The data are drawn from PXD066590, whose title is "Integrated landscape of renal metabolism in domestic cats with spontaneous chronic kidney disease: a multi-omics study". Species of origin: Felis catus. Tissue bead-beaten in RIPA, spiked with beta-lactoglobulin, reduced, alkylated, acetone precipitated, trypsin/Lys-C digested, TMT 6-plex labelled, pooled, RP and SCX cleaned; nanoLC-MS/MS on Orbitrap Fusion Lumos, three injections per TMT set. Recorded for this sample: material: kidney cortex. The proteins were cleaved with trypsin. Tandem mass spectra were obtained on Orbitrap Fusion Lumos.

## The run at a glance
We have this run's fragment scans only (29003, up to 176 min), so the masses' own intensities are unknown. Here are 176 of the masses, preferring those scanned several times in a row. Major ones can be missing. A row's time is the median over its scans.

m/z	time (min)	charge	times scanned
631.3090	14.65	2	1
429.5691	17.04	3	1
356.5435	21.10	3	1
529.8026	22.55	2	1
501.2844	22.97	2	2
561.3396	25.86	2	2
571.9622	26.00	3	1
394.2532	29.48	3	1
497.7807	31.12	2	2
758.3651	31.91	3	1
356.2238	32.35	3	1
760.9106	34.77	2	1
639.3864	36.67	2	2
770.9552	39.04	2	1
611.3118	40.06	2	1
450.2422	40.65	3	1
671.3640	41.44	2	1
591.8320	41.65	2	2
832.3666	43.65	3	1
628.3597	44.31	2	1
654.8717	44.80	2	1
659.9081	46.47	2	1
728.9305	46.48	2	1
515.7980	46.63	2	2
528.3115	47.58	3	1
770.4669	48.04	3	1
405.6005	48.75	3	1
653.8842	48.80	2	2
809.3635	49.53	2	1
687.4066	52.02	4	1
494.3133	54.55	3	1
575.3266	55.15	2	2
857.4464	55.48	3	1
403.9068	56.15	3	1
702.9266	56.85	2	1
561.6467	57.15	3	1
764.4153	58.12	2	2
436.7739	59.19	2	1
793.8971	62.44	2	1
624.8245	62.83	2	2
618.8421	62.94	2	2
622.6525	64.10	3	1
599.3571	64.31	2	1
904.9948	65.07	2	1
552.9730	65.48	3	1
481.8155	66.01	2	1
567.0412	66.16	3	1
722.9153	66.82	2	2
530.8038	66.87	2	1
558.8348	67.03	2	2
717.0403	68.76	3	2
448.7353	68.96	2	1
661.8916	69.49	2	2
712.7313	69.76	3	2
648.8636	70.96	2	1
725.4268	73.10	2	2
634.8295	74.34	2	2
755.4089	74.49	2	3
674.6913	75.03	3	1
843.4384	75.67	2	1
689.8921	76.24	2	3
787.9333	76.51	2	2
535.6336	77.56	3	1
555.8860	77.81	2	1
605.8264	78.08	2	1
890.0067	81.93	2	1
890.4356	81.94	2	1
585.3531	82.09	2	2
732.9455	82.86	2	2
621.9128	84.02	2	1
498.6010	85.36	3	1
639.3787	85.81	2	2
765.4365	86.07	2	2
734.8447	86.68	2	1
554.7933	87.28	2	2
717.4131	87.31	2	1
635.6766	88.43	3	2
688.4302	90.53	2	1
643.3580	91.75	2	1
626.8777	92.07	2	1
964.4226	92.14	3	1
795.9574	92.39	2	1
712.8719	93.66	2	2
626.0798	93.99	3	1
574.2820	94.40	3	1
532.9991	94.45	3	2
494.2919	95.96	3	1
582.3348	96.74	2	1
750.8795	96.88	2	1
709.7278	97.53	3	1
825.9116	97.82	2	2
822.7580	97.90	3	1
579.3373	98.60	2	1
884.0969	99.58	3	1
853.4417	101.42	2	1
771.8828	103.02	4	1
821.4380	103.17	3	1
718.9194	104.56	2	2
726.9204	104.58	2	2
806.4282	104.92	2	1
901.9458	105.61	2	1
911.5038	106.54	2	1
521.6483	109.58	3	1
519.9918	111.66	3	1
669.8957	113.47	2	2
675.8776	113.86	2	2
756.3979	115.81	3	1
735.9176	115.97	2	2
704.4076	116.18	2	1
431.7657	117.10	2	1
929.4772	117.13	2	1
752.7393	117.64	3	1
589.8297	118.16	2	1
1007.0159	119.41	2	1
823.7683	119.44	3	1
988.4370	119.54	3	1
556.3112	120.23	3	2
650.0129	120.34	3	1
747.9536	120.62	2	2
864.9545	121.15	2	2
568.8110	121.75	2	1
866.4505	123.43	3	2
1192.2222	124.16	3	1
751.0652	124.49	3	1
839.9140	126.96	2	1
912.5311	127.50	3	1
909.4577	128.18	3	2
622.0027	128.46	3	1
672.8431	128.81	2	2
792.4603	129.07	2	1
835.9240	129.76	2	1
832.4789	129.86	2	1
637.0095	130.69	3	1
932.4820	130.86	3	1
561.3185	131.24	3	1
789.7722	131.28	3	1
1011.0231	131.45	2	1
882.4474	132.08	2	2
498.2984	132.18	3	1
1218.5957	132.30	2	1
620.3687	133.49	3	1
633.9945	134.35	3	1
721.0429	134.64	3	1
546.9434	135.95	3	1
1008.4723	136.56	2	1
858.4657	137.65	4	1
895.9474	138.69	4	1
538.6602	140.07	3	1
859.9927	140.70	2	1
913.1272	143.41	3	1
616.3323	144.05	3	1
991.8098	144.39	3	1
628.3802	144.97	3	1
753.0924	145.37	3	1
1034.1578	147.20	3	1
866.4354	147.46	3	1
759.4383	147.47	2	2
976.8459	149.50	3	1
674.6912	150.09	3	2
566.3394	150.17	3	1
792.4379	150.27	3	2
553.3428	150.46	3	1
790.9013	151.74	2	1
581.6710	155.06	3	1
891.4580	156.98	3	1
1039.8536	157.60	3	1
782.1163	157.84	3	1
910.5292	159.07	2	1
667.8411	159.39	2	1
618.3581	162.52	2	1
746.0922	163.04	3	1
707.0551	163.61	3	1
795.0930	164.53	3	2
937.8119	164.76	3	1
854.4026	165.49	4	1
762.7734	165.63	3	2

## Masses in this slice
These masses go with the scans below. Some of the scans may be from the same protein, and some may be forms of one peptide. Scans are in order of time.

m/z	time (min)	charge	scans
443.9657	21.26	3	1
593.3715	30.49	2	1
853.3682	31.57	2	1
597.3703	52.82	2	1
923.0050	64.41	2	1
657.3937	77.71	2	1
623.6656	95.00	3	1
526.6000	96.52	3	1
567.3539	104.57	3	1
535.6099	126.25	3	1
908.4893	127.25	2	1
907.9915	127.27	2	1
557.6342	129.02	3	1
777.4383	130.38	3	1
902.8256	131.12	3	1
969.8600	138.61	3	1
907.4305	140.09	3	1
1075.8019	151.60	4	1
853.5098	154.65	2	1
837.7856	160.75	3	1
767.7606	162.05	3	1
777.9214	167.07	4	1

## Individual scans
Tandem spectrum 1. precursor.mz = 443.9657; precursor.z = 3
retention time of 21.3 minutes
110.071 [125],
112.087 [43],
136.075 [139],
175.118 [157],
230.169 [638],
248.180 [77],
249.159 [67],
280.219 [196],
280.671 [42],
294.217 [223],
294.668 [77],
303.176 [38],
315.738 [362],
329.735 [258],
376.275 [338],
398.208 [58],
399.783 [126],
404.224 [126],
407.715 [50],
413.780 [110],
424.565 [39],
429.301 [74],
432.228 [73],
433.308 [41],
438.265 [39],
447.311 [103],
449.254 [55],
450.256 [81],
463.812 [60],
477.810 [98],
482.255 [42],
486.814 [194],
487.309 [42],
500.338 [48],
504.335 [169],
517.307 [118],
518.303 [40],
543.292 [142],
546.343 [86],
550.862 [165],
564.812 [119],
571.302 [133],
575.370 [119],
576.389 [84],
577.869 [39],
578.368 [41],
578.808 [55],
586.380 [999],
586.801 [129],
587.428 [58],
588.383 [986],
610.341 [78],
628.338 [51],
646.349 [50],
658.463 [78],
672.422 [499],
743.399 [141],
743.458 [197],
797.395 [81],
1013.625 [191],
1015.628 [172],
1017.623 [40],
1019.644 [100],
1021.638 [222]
Candidate sequences: not identified

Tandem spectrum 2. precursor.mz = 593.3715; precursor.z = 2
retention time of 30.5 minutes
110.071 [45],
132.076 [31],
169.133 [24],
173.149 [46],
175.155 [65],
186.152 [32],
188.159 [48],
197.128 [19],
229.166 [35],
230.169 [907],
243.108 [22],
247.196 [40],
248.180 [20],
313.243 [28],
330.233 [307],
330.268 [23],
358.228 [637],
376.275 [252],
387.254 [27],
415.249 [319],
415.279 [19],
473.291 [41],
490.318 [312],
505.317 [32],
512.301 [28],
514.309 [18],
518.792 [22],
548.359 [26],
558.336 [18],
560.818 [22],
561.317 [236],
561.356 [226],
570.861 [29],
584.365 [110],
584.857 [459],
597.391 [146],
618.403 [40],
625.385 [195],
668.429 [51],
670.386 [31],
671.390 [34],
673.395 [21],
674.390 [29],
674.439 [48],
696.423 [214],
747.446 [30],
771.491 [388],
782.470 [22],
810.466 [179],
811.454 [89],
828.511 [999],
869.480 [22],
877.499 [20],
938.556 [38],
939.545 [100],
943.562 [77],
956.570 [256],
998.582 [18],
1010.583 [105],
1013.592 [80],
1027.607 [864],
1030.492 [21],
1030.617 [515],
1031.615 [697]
Candidate sequences:
* (tmt)-QGPLANK(tmt) (0.99)
Source protein: Dehydrogenase/reductase SDR family member 4 (LOC101098145, A0ABI7ZW35)
Ion assignments: cleaved tag at 230.169; a1 at 330.233; b1 at 358.228; y1 at 376.275; a2 at 387.254; b2 at 415.249; y2-NH3 at 473.291; y2 at 490.318; b3 at 512.301; y3 at 561.356; prec-H2O²⁺ at 584.365; prec-NH3²⁺ at 584.857; a4 at 597.391; b4 at 625.385; a5 at 668.429; y4 at 674.439; b5 at 696.423; y5 at 771.491; a6 at 782.470; b6 at 810.466; y6 at 828.511

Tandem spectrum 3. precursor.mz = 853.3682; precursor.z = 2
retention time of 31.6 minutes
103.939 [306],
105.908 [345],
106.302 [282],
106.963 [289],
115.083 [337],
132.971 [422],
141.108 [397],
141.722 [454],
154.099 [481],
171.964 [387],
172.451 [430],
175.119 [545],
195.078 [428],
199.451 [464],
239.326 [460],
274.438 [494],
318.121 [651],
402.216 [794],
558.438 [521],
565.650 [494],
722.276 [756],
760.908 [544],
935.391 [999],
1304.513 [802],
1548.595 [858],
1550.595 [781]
Candidate sequences:
* (tmt)-GDC(cam)C(cam)VNYSSVC(cam)R (0.90)
Source protein: SMB domain-containing protein (ENPP1, A0ABI7XJ54)
Ion assignments: y1 at 175.119; y2-NH3 at 318.121; b2 at 402.216; b4 at 722.276; b6 at 935.391; y10 at 1304.513

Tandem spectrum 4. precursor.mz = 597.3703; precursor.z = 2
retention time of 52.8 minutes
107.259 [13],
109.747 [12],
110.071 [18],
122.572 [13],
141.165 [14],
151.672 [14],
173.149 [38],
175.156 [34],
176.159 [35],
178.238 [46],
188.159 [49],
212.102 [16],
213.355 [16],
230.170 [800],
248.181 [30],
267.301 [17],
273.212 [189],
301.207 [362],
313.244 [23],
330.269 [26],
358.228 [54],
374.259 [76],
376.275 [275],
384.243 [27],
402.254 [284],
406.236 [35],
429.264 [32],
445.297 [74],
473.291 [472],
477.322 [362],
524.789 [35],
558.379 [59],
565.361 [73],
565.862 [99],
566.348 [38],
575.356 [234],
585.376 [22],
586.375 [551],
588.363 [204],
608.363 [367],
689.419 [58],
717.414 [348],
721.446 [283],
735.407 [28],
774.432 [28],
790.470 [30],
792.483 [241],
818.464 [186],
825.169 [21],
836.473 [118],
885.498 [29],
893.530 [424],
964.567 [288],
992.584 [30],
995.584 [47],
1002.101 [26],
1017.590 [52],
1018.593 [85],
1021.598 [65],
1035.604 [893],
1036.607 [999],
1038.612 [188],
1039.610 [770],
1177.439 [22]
Candidate sequences:
* (tmt)-ATALMTK(tmt) (0.99)
Source protein: Dehydrogenase/reductase SDR family member 4 (LOC101098145, A0ABI7ZW35)
Ion assignments: cleaved tag at 230.170; a1 at 273.212; b1 at 301.207; a2 at 374.259; y1 at 376.275; b2-H2O at 384.243; b2 at 402.254; a3 at 445.297; b3 at 473.291; y2 at 477.322; a4 at 558.379; b4 at 586.375; prec-H2O²⁺ at 588.363; y3 at 608.363; a5 at 689.419; b5 at 717.414; y4 at 721.446; a6 at 790.470; y5 at 792.483; b6 at 818.464; y6 at 893.530

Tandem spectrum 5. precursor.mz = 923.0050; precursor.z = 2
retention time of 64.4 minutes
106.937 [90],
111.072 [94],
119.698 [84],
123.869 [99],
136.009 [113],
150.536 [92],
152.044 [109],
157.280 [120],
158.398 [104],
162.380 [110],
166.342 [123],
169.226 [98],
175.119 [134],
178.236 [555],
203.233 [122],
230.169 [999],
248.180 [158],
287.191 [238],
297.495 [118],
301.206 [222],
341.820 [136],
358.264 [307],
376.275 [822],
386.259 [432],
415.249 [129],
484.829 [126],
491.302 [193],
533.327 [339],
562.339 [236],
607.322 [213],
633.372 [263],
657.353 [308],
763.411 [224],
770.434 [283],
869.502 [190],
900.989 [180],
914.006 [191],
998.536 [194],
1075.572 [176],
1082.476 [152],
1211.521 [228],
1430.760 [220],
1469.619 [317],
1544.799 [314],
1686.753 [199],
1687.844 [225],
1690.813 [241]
Candidate sequences:
* (tmt)-ANGGGALVENTTVGISR (0.90)
Source protein: N-acetyltaurine hydrolase (PTER, A0ABI7YS32)
Ion assignments: y1 at 175.119; cleaved tag at 230.169; b1 at 301.206; b2 at 415.249; b6 at 657.353; b7 at 770.434; b8 at 869.502; prec-H2O²⁺ at 914.006; b9 at 998.536; y10 at 1075.572; y15 at 1430.760; y16 at 1544.799
Probable second peptide in the scan: (tmt)-GVFTEC(cam)C(cam)EAADK(tmt) [z=2] - y1 at 376.275; b2 at 386.259; y2 at 491.302; b3 at 533.327; y3 at 562.339; y4 at 633.372; y7 at 1082.476; y8 at 1211.521; b11 at 1469.619

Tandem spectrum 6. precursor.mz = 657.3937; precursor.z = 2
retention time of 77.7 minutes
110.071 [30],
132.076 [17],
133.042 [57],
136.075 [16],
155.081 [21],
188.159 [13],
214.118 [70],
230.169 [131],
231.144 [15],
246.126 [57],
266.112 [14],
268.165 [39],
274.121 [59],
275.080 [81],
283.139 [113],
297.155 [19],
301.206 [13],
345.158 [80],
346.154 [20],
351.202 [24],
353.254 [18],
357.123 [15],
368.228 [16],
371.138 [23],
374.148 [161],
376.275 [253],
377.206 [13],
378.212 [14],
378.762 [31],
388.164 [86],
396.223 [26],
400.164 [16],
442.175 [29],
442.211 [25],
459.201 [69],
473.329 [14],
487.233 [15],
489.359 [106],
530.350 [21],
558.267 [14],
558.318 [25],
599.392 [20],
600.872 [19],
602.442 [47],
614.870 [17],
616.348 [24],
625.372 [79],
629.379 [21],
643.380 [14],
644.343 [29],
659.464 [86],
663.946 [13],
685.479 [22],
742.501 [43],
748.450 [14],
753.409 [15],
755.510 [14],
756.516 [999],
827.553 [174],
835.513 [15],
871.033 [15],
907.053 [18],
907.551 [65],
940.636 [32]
Candidate sequences:
* VNC(cam)LAPGLIK(tmt) (0.99)
Source protein: Dehydrogenase/reductase SDR family member 4 (LOC101098145, A0ABI7ZW35)
Ion assignments: immonium C(cam) at 133.042; PG internal at 155.081; b2 at 214.118; cleaved tag at 230.169; C(cam)L-CO internal at 246.126; PGL internal at 268.165; C(cam)L internal at 274.121; NC(cam) internal at 275.080; C(cam)LA internal at 345.158; a3 at 346.154; b3-NH3 at 357.123; b3 at 374.148; y1 at 376.275; y5²⁺ at 378.762; NC(cam)L internal at 388.164; C(cam)LAP internal at 442.211; NC(cam)LA internal at 459.201; b4 at 487.233; y2 at 489.359; b5 at 558.267; y3 at 602.442; y4 at 659.464; y5 at 756.516; y6 at 827.553; y7 at 940.636

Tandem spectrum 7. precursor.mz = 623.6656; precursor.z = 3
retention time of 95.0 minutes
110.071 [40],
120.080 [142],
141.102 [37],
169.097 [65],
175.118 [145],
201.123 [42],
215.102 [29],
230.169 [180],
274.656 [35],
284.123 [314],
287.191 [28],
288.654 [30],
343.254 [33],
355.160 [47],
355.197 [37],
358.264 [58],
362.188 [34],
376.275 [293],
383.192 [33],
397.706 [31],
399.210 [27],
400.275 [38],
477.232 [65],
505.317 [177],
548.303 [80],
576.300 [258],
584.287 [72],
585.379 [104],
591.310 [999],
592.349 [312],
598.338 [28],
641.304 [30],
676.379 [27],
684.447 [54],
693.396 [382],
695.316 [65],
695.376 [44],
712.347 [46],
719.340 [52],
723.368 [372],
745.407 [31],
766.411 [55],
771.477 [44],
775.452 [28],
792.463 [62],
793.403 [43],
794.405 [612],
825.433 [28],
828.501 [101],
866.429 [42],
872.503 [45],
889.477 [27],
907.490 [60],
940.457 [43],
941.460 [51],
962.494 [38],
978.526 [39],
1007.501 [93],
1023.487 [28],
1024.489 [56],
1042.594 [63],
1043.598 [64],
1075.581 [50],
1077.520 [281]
Candidate sequences:
* (tmt)-SC(cam)VFAPADVTSEK(tmt) (0.99)
Source protein: Ketoreductase domain-containing protein (HSD17B10, A0ABI7W894)
Ion assignments: immonium F at 120.080; AP-CO internal at 141.102; AP internal at 169.097; VT internal at 201.123; DV internal at 215.102; cleaved tag at 230.169; PAD internal at 284.123; APAD internal at 355.160; y1-H2O at 358.264; y1 at 376.275; PADV internal at 383.192; b2 at 477.232; y2 at 505.317; a3 at 548.303; b3 at 576.300; y3 at 592.349; y4 at 693.396; a4 at 695.376; b4 at 723.368; a5 at 766.411; y5 at 792.463; b5 at 794.405; y6-H2O at 889.477; y6 at 907.490; b7 at 962.494; y7 at 978.526; y8 at 1075.581; b8 at 1077.520

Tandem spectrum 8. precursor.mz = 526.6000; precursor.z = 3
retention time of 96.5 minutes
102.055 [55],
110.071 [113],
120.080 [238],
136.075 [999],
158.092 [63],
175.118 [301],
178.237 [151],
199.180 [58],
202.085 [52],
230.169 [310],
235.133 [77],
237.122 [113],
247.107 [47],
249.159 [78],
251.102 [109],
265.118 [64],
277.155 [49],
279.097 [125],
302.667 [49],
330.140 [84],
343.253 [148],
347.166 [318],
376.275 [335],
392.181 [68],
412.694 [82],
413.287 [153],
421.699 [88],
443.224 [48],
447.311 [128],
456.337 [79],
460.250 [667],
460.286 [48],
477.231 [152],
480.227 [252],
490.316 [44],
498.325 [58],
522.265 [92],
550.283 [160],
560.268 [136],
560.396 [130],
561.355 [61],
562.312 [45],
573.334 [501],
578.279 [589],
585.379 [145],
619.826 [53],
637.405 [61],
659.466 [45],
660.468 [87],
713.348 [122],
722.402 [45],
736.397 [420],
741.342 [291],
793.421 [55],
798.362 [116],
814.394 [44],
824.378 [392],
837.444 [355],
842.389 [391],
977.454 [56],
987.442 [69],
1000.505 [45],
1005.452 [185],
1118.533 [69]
Candidate sequences:
* (tmt)-SC(cam)TYTYLLGDR (0.99)
Source protein: Metallo-beta-lactamase domain-containing protein (ETHE1, A0ABI7Z1N7)
Ion assignments: immonium Y at 136.075; y1-NH3 at 158.092; y1 at 175.118; cleaved tag at 230.169; TY-CO internal at 237.122; TY-H2O internal at 247.107; YL-CO internal at 249.159; TY internal at 265.118; YL internal at 277.155; y3-NH3 at 330.140; y3 at 347.166; y4-NH3 at 443.224; y4 at 460.250; b2 at 477.231; a3 at 550.283; b3-H2O at 560.268; y5 at 573.334; b3 at 578.279; a4 at 713.348; y6 at 736.397; b4 at 741.342; a5 at 814.394; b5-H2O at 824.378; y7 at 837.444; b5 at 842.389; a6 at 977.454; b6-H2O at 987.442; y8 at 1000.505; b6 at 1005.452; b7 at 1118.533

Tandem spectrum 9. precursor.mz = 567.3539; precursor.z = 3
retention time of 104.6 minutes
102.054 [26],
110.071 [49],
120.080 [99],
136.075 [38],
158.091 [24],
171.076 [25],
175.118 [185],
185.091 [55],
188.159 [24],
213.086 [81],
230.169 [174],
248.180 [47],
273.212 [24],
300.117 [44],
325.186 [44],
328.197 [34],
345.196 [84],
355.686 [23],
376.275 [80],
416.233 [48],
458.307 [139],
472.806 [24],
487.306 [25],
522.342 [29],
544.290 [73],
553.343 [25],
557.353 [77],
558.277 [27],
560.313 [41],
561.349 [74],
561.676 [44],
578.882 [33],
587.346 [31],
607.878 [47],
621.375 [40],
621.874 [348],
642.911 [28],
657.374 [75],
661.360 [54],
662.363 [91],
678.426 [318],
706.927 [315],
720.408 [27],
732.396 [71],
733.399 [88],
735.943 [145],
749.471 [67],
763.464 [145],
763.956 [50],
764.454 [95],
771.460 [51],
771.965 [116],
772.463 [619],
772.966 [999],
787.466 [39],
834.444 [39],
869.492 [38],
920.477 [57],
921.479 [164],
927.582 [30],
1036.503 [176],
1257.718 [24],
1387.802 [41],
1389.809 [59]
Candidate sequences:
* (tmt)-DAQLVK(tmt)ELGLR (0.99)
Source protein: Metallo-beta-lactamase domain-containing protein (ETHE1, A0ABI7Z1N7)
Ion assignments: immonium E at 102.054; y1-NH3 at 158.091; y1 at 175.118; cleaved tag at 230.169; y3-NH3 at 328.197; b1 at 345.196; b2 at 416.233; y4 at 458.307; y6²⁺ at 472.806; y7²⁺ at 522.342; b3 at 544.290; b6²⁺ at 557.353; prec-H2O³⁺ at 561.349; prec-NH3³⁺ at 561.676; y8²⁺ at 578.882; y5 at 587.346; b7²⁺ at 621.874; y9²⁺ at 642.911; b4 at 657.374; b9²⁺ at 706.927; b10²⁺ at 763.464; y6-NH3 at 927.582

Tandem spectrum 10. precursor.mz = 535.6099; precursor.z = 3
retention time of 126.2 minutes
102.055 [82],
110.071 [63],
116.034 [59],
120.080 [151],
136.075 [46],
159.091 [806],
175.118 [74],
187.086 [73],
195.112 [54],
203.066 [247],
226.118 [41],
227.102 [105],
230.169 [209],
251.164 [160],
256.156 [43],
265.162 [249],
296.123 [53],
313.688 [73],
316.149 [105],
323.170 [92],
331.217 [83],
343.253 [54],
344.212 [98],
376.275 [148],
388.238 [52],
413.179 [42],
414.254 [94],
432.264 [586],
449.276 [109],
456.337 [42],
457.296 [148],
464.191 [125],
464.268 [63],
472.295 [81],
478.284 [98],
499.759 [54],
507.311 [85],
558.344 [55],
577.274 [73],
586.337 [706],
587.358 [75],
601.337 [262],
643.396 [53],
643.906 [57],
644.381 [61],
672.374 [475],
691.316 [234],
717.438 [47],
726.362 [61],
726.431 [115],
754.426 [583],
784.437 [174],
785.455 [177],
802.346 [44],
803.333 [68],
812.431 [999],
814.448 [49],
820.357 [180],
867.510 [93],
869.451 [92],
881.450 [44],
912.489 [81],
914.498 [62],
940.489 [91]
Candidate sequences:
* (tmt)-LEEALENLC(cam)ER (0.99)
Source protein: Canopy FGF signaling regulator 4 (CNPY4, A0ABI7W5M9)
Ion assignments: immonium E at 102.055; y1 at 175.118; cleaved tag at 230.169; b1 at 343.253; y3 at 464.191; b2 at 472.295; y4 at 577.274; b3 at 601.337; a4 at 644.381; b4 at 672.374; y5 at 691.316; b5 at 785.455; y6-H2O at 802.346; y6-NH3 at 803.333; y6 at 820.357; b6 at 914.498

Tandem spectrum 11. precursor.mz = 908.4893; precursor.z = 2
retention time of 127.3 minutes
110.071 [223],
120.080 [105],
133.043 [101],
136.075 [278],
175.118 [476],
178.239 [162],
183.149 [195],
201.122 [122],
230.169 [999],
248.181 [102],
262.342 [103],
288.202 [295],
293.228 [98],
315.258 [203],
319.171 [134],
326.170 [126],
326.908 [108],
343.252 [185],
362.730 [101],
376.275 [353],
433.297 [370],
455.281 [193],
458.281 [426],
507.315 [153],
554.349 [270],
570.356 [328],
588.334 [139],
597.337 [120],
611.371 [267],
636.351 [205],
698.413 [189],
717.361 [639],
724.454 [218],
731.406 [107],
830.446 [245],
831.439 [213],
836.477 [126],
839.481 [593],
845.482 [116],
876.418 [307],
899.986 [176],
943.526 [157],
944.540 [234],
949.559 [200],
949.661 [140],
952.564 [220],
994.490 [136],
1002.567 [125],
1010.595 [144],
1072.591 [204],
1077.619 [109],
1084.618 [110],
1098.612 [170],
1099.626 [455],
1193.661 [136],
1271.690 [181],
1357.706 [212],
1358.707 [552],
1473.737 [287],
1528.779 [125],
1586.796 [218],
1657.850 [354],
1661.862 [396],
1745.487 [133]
Candidate sequences:
* (tmt)-LDSGDLLQQAQ(deam)EIR (0.35)
* (tmt)-LDSGDLLQ(deam)QAQEIR (0.35)
* (tmt)-LDSGDLLQQ(deam)AQEIR (0.25)
The doubt is over which residue is modified.
Source protein: Nicotinate phosphoribosyltransferase (NAPRT, A0ABI7VUL0)
Ion assignments under the best match: y1 at 175.118; cleaved tag at 230.169; y2 at 288.202; a1 at 315.258; b1 at 343.252; b2 at 458.281; b5 at 717.361; b6 at 830.446; prec-NH3²⁺ at 899.986; b7 at 943.526; y9 at 1099.626; y12 at 1358.707; y13 at 1473.737; b12 at 1528.779

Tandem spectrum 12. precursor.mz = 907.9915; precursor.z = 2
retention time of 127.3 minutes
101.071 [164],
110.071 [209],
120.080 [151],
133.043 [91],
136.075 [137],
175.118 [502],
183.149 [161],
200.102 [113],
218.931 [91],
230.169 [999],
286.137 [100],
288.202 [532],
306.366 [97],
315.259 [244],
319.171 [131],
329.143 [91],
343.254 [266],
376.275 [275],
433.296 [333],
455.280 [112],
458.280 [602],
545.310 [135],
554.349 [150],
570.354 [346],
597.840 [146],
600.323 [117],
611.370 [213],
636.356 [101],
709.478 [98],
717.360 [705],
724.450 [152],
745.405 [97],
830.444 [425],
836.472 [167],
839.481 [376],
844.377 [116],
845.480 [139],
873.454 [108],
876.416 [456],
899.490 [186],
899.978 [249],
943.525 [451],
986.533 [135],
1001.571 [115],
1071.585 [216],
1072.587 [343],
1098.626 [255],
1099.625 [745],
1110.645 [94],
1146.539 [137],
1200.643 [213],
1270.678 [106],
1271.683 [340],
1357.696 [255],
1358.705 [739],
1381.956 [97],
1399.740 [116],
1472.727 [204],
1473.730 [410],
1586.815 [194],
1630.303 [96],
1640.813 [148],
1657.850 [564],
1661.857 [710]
Candidate sequences:
* (tmt)-LDSGDLLQQAQEIR (0.99)
Source protein: Nicotinate phosphoribosyltransferase (NAPRT, A0ABI7VUL0)
Ion assignments: immonium Q at 101.071; y1 at 175.118; cleaved tag at 230.169; GDL internal at 286.137; y2 at 288.202; a1 at 315.259; AQE internal at 329.143; b1 at 343.254; b2 at 458.280; b3 at 545.310; b5 at 717.360; b6 at 830.444; b7 at 943.525; b8 at 1071.585; y9 at 1098.626; b10 at 1270.678; y12 at 1357.696; y13 at 1472.727

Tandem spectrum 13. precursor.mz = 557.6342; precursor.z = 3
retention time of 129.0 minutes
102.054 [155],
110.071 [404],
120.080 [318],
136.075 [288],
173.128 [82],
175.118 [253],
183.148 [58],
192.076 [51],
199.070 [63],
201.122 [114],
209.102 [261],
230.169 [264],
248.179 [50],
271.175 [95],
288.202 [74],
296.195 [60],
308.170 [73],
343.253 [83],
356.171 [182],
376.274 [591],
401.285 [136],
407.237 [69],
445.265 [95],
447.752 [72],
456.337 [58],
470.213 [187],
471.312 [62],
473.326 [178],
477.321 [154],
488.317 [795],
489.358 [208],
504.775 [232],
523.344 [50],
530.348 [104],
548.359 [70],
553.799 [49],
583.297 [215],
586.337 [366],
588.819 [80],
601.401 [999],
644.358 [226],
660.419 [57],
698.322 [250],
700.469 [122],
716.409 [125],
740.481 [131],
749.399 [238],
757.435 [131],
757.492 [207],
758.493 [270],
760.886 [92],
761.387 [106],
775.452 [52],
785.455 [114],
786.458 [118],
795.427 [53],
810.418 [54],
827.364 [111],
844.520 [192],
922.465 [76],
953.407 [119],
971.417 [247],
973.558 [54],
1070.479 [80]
Candidate sequences:
* AHFNLDESGVLSLIR (0.99)
Source protein: Hypoxia up-regulated protein 1 (HYOU1, A0ABI7ZPE1)
Ion assignments: immonium E at 102.054; immonium H at 110.071; immonium F at 120.080; LS-CO internal at 173.128; y1 at 175.118; LS internal at 201.122; b2 at 209.102; y2-NH3 at 271.175; y2 at 288.202; b3 at 356.171; y3 at 401.285; b4 at 470.213; y4 at 488.317; b5 at 583.297; y5 at 601.401; b6 at 698.322; y6 at 700.469; y7 at 757.492; b7 at 827.364; y8 at 844.520; b9-H2O at 953.407; b9 at 971.417; y9 at 973.558; b10 at 1070.479

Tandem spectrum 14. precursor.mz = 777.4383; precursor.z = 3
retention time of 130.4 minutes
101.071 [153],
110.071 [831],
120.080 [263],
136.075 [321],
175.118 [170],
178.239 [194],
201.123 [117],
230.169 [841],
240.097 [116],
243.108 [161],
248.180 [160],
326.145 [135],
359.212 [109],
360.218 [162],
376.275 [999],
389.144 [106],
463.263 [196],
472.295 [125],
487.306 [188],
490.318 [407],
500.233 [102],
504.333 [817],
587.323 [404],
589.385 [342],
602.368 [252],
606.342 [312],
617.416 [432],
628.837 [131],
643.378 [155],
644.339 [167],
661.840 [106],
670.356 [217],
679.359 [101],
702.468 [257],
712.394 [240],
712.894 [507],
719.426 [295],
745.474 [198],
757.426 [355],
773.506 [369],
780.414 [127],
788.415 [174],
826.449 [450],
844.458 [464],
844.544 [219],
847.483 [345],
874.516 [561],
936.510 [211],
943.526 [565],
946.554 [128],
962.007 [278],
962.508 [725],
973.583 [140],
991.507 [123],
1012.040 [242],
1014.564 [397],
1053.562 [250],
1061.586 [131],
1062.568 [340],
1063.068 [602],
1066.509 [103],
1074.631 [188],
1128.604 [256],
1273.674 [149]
Candidate sequences:
* (tmt)-EIN(deam)GISVANQTVEQLQK(tmt) (0.99)
Source protein: Calcium/calmodulin dependent serine protein kinase (CASK, A0ABI7VTE8)
Ion assignments: immonium Q at 101.071; cleaved tag at 230.169; b1 at 359.212; y1 at 376.275; b2 at 472.295; y2 at 504.333; b3 at 587.323; y3 at 617.416; b4 at 644.339; y4 at 745.474; b5 at 757.426; b6-H2O at 826.449; b6 at 844.458; y5 at 874.516; b7 at 943.526; y6 at 973.583; b8 at 1014.564; y7 at 1074.631; b9 at 1128.604

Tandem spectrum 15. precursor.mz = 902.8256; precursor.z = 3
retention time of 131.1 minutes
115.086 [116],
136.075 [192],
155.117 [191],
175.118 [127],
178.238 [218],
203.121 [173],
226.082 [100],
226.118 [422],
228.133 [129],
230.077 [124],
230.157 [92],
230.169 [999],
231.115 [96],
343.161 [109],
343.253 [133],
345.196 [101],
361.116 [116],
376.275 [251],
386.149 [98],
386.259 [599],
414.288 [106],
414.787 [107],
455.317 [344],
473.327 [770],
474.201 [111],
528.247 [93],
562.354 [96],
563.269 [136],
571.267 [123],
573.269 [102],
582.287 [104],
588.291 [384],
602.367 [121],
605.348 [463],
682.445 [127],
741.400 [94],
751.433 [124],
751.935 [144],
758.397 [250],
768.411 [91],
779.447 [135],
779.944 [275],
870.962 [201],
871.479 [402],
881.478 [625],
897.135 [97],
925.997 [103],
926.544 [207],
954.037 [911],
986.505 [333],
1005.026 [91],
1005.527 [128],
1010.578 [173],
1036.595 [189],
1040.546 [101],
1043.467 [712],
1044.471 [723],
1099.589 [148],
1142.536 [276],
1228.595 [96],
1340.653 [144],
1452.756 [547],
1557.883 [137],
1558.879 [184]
Candidate sequences:
* VMDNLNLPK(tmt)PQQIDIAVPANMR (0.99)
Source protein: Metallo-beta-lactamase domain-containing protein (ETHE1, A0ABI7Z1N7)
Ion assignments: y1 at 175.118; a2 at 203.121; cleaved tag at 230.169; b2 at 231.115; DNL internal at 343.161; MDN internal at 361.116; MDNL internal at 474.201; y5-NH3 at 571.267; b5 at 573.269; PQQID internal at 582.287; y5 at 588.291; NLPK(tmt) internal at 682.445; y7 at 758.397; y8 at 871.479; y15²⁺ at 954.037; y9 at 986.505; y10 at 1099.589; y13 at 1452.756

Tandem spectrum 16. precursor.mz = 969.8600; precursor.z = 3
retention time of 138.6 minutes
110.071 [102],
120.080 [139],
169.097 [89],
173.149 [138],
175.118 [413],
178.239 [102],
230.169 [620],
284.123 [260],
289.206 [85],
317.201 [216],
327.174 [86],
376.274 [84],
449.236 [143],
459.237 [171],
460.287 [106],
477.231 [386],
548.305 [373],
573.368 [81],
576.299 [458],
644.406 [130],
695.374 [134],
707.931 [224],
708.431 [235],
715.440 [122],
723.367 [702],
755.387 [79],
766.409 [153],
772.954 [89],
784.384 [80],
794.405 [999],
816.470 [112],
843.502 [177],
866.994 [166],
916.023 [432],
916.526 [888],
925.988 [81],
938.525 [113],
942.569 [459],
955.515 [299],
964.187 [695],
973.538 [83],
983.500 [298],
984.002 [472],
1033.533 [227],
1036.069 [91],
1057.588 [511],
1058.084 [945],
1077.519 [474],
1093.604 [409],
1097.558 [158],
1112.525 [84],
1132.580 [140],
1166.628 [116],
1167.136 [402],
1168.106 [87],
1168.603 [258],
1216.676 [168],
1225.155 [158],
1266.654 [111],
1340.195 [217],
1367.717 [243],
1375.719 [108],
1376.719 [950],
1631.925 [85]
Relative to scan 7, this peptide measures about 1038.58 Da heavier. Shared peaks include that scan's b2, b3, b4, b5 and b8.
Candidate sequences:
* (tmt)-SC(cam)VFAPADVTSEK(tmt)DVQAALTLAR (0.99)
Source protein: Ketoreductase domain-containing protein (HSD17B10, A0ABI7W894)
Ion assignments: immonium F at 120.080; AP internal at 169.097; y1 at 175.118; cleaved tag at 230.169; PAD internal at 284.123; a1 at 289.206; b1 at 317.201; a2 at 449.236; y4 at 460.287; b2 at 477.231; a3 at 548.305; y5 at 573.368; b3 at 576.299; y6 at 644.406; a4 at 695.374; y11²⁺ at 707.931; y11²⁺+i at 708.431; y7 at 715.440; b4 at 723.367; a5 at 766.409; b5 at 794.405; y8 at 843.502; y15²⁺ at 916.023; y15²⁺+i at 916.526; b13²⁺ at 925.988; y9 at 942.569; prec-NH3³⁺ at 964.187; y16²⁺ at 973.538; b14²⁺ at 983.500; b14²⁺+i at 984.002; y10 at 1057.588; b8 at 1077.519; b17²⁺ at 1132.580; y20²⁺ at 1166.628; b18²⁺ at 1168.106; b20-NH3²⁺ at 1266.654

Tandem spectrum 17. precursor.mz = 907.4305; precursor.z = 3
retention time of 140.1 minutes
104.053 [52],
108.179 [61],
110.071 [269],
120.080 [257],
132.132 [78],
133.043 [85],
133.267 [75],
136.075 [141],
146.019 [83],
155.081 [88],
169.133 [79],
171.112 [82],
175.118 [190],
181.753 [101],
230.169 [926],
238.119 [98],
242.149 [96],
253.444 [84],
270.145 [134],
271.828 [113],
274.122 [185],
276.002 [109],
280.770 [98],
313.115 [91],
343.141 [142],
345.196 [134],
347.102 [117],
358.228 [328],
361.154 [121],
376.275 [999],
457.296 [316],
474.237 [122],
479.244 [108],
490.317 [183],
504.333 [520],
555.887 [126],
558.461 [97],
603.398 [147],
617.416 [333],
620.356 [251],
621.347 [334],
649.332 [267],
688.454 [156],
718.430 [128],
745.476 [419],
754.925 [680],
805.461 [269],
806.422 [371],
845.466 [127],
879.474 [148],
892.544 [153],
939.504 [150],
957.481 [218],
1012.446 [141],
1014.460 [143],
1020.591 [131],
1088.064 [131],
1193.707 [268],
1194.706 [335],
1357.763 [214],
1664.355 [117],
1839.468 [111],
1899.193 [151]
Candidate sequences:
* LC(cam)SLLDSEDYNTC(cam)EGAFGALQK(tmt) (0.90)
Source protein: Importin N-terminal domain-containing protein (TNPO1, A0ABI7YDY2)
Ion assignments: immonium F at 120.080; immonium C(cam) at 133.043; immonium Y at 136.075; cleaved tag at 230.169; GAL internal at 242.149; b2 at 274.122; b3-H2O at 343.141; C(cam)EG internal at 347.102; b3 at 361.154; y1 at 376.275; b4 at 474.237; y2 at 504.333; y3 at 617.416; y4 at 688.454; y5 at 745.476; y6 at 892.544

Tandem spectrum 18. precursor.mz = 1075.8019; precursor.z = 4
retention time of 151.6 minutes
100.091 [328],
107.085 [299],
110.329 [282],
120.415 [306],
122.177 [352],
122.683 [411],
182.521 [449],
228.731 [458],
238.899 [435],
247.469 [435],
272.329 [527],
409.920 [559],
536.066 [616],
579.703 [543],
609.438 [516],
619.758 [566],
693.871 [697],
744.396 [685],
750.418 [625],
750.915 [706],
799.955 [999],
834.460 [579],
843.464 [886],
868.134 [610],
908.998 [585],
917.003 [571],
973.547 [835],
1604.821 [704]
Candidate sequences:
* (tmt)-IGK(tmt)PDEC(cam)AGIVSFLC(cam)SEDASYITGETVVVGGGTPSRL (0.60)
Source protein: a variant or close relative of Dehydrogenase/reductase SDR family member 4 (LOC101098145, A0ABI7ZW35), if the peptide is right
Ion assignments: b9²⁺ at 693.871; y8 at 744.396; b10²⁺ at 750.418; b10²⁺+i at 750.915; b11²⁺ at 799.955; b12-H2O²⁺ at 834.460; y9 at 843.464; b13²⁺ at 917.003; b14²⁺ at 973.547

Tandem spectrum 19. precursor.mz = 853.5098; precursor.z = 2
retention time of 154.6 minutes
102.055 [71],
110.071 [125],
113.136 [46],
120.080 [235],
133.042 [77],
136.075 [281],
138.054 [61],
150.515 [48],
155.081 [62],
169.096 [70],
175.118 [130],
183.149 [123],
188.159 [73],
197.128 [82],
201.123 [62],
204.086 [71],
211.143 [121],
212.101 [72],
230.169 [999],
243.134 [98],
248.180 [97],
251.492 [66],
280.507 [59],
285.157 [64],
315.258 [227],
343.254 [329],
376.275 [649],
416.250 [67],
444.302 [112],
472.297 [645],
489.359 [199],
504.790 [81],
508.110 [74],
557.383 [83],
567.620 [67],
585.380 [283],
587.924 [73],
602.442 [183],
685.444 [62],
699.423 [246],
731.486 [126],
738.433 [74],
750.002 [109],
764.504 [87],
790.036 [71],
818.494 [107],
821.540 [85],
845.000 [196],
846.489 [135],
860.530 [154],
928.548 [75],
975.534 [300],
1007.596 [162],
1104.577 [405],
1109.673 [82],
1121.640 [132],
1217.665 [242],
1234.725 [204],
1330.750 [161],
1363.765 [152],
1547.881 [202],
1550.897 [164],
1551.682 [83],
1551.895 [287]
Candidate sequences:
* (tmt)-LEINFEELLK(tmt) (0.99)
Source protein: Ig-like domain-containing protein (NEXN, A0ABI7XGP1)
Ion assignments: immonium E at 102.055; immonium F at 120.080; cleaved tag at 230.169; EI internal at 243.134; a1 at 315.258; b1 at 343.254; y1 at 376.275; a2 at 444.302; b2 at 472.297; y2 at 489.359; a3 at 557.383; b3 at 585.380; y3 at 602.442; b4 at 699.423; y4 at 731.486; a5 at 818.494; prec-NH3²⁺ at 845.000; b5 at 846.489; y5 at 860.530; b6 at 975.534; y6 at 1007.596; b7 at 1104.577; y7 at 1121.640; b8 at 1217.665; y8 at 1234.725; b9 at 1330.750; y9 at 1363.765

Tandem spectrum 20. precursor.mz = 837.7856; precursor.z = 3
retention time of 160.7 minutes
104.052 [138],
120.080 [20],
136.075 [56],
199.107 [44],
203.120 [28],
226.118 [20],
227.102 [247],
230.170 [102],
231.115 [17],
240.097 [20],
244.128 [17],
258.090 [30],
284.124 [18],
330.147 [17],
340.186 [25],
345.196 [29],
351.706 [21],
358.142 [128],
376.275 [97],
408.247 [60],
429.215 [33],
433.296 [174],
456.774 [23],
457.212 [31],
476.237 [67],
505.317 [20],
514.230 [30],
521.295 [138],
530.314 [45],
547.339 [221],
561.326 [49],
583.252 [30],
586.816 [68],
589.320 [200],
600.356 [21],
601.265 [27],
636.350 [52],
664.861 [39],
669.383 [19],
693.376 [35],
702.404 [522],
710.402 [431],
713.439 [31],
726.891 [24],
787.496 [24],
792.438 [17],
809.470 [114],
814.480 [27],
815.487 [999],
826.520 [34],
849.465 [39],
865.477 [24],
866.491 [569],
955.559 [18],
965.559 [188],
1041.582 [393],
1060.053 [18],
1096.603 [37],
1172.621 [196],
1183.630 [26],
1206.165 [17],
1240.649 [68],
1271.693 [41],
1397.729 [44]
Candidate sequences:
* (tmt)-DMIILPEMVGSMVGVYNGK(tmt) (0.99)
Source protein: 40S ribosomal protein S15 (A0ABI8A1V5)
Ion assignments: immonium M at 104.052; immonium Y at 136.075; PE-CO internal at 199.107; MV-CO internal at 203.120; VGS-H2O internal at 226.118; PE internal at 227.102; cleaved tag at 230.170; MV internal at 231.115; VGS internal at 244.128; LPE internal at 340.186; b1 at 345.196; PEM internal at 358.142; y1 at 376.275; y2 at 433.296; PEMV internal at 457.212; b2 at 476.237; PEMVG internal at 514.230; y3-NH3 at 530.314; y3 at 547.339; a3 at 561.326; b3 at 589.320; PEMVGS internal at 601.265; y4-NH3 at 693.376; b4 at 702.404; y4 at 710.402; a5 at 787.496; y5-NH3 at 792.438; y5 at 809.470; b5 at 815.487; y6-NH3 at 849.465; y6 at 866.491; y7 at 965.559; b7 at 1041.582; y8 at 1096.603; b8 at 1172.621; y9 at 1183.630; y10 at 1240.649; b9 at 1271.693; b11-H2O at 1397.729

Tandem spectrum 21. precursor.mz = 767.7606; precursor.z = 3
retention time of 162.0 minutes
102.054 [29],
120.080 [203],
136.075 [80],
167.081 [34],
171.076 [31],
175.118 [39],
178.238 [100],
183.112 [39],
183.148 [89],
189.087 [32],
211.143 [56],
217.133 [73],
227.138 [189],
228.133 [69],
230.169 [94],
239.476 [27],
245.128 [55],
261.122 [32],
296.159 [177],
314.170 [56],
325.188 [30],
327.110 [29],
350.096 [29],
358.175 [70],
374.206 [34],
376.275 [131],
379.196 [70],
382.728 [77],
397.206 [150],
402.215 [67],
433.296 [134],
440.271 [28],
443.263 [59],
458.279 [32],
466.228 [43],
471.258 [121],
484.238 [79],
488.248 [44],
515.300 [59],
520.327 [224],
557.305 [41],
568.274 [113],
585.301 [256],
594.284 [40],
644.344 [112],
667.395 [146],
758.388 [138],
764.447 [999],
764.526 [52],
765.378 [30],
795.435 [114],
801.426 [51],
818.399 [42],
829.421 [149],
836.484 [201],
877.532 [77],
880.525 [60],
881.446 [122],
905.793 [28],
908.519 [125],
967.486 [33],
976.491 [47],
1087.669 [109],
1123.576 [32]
Candidate sequences:
* (ac)-ALSTSQPPYLNPIIPFSGK(tmt) (0.99)
Source protein: Galectin (M3WB02)
Ion assignments: immonium F at 120.080; immonium Y at 136.075; ST-H2O internal at 171.076; PI-CO internal at 183.148; ST internal at 189.087; PI internal at 211.143; PF-CO internal at 217.133; b2 at 227.138; LN internal at 228.133; cleaved tag at 230.169; PF internal at 245.128; PY internal at 261.122; b3-H2O at 296.159; b3 at 314.170; LNP internal at 325.188; PPY internal at 358.175; PYL internal at 374.206; y1 at 376.275; y5²⁺ at 382.728; b4-H2O at 397.206; y2 at 433.296; PPYL internal at 471.258; b5-H2O at 484.238; PYLN internal at 488.248; y3 at 520.327; PPYLN internal at 585.301; y4 at 667.395; y5 at 764.447; y13²⁺ at 836.484; y6 at 877.532; y8 at 1087.669

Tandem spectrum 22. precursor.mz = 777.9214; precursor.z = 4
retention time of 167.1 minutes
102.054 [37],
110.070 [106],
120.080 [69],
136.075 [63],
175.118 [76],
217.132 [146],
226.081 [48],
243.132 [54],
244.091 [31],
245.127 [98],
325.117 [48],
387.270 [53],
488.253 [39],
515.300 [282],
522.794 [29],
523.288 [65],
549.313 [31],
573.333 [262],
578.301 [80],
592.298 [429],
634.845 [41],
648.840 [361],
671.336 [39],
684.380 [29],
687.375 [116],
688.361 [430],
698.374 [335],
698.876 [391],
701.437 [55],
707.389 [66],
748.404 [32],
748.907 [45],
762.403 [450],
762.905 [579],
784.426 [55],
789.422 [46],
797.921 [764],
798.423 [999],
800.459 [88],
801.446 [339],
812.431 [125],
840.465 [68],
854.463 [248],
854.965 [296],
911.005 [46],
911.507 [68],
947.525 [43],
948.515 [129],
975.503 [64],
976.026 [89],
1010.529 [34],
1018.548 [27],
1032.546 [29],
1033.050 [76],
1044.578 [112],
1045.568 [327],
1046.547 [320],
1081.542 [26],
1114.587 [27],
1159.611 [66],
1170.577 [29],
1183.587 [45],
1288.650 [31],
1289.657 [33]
Candidate sequences:
* (tmt)-LGDPAEYAHLVQAIIENPFIN(deam)GEVIR (0.99)
Source protein: Ketoreductase domain-containing protein (HSD17B10, A0ABI7W894)
Ion assignments: immonium E at 102.054; immonium H at 110.070; immonium F at 120.080; immonium Y at 136.075; y1 at 175.118; PF-CO internal at 217.132; EN-H2O internal at 226.081; IE internal at 243.132; EN internal at 244.091; PF internal at 245.127; y3 at 387.270; b3 at 515.300; y9²⁺ at 523.288; y5 at 573.333; b9²⁺ at 592.298; b10²⁺ at 648.840; y6-NH3 at 671.336; y6 at 688.361; b11²⁺ at 698.374; b11²⁺+i at 698.876; y13-H2O²⁺ at 748.907; b12²⁺ at 762.403; b12²⁺+i at 762.905; b13²⁺ at 797.921; b13²⁺+i at 798.423; y7 at 801.446; b6 at 812.431; b14²⁺ at 854.463; b14²⁺+i at 854.965; b15²⁺ at 911.005; b15²⁺+i at 911.507; y8 at 948.515; b7 at 975.503; b17²⁺ at 1032.546; y9 at 1045.568; y10 at 1159.611; b9 at 1183.587; y11 at 1288.650; y11+i at 1289.657

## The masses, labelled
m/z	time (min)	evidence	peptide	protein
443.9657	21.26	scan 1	not assigned	-
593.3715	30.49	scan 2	(tmt)-QGPLANK(tmt)	Dehydrogenase/reductase SDR family member 4 (A0ABI7ZW35)
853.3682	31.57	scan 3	(tmt)-GDC(cam)C(cam)VNYSSVC(cam)R	ENPP1
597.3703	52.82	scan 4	(tmt)-ATALMTK(tmt)	Dehydrogenase/reductase SDR family member 4 (A0ABI7ZW35)
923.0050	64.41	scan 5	(tmt)-ANGGGALVENTTVGISR	PTER
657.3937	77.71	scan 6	VNC(cam)LAPGLIK(tmt)	Dehydrogenase/reductase SDR family member 4 (A0ABI7ZW35)
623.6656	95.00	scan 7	(tmt)-SC(cam)VFAPADVTSEK(tmt)	HSD17B10
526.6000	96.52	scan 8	(tmt)-SC(cam)TYTYLLGDR	ETHE1
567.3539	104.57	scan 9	(tmt)-DAQLVK(tmt)ELGLR	ETHE1
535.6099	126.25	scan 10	(tmt)-LEEALENLC(cam)ER	CNPY4
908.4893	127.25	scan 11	(tmt)-LDSGDLLQQAQ(deam)EIR (site uncertain)	NAPRT
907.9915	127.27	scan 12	(tmt)-LDSGDLLQQAQEIR	NAPRT
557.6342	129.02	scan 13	AHFNLDESGVLSLIR	HYOU1
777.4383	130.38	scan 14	(tmt)-EIN(deam)GISVANQTVEQLQK(tmt)	CASK
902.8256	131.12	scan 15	VMDNLNLPK(tmt)PQQIDIAVPANMR	ETHE1
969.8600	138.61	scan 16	(tmt)-SC(cam)VFAPADVTSEK(tmt)DVQAALTLAR	HSD17B10
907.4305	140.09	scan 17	LC(cam)SLLDSEDYNTC(cam)EGAFGALQK(tmt)	TNPO1
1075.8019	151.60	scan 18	(tmt)-IGK(tmt)PDEC(cam)AGIVSFLC(cam)SEDASYITGETVVVGGGTPSRL (uncertain)	a variant or close relative of Dehydrogenase/reductase SDR family member 4 (A0ABI7ZW35), if the peptide is right
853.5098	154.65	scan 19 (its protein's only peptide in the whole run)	(tmt)-LEINFEELLK(tmt)	NEXN (rests on one peptide)
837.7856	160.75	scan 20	(tmt)-DMIILPEMVGSMVGVYNGK(tmt)	40S ribosomal protein S15 (A0ABI8A1V5)
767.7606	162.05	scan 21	(ac)-ALSTSQPPYLNPIIPFSGK(tmt)	Galectin (M3WB02)
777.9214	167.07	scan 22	(tmt)-LGDPAEYAHLVQAIIENPFIN(deam)GEVIR	HSD17B10

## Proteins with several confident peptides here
- Scans 2, 4 and 6: 3 peptides of Dehydrogenase/reductase SDR family member 4 (LOC101098145, A0ABI7ZW35). These scans cover residues 28-34, 145-151 and 208-217 of its 307 residues. Scan 18 may belong here too.
- Scans 7, 16 and 22: 3 peptides of Ketoreductase domain-containing protein (HSD17B10, A0ABI7W894). These scans cover residues 57-79 and 227-252 of its 261 residues.
- Scans 8, 9 and 15: 3 peptides of Metallo-beta-lactamase domain-containing protein (ETHE1, A0ABI7Z1N7). These scans cover residues 33-43, 61-71 and 225-246 of its 254 residues.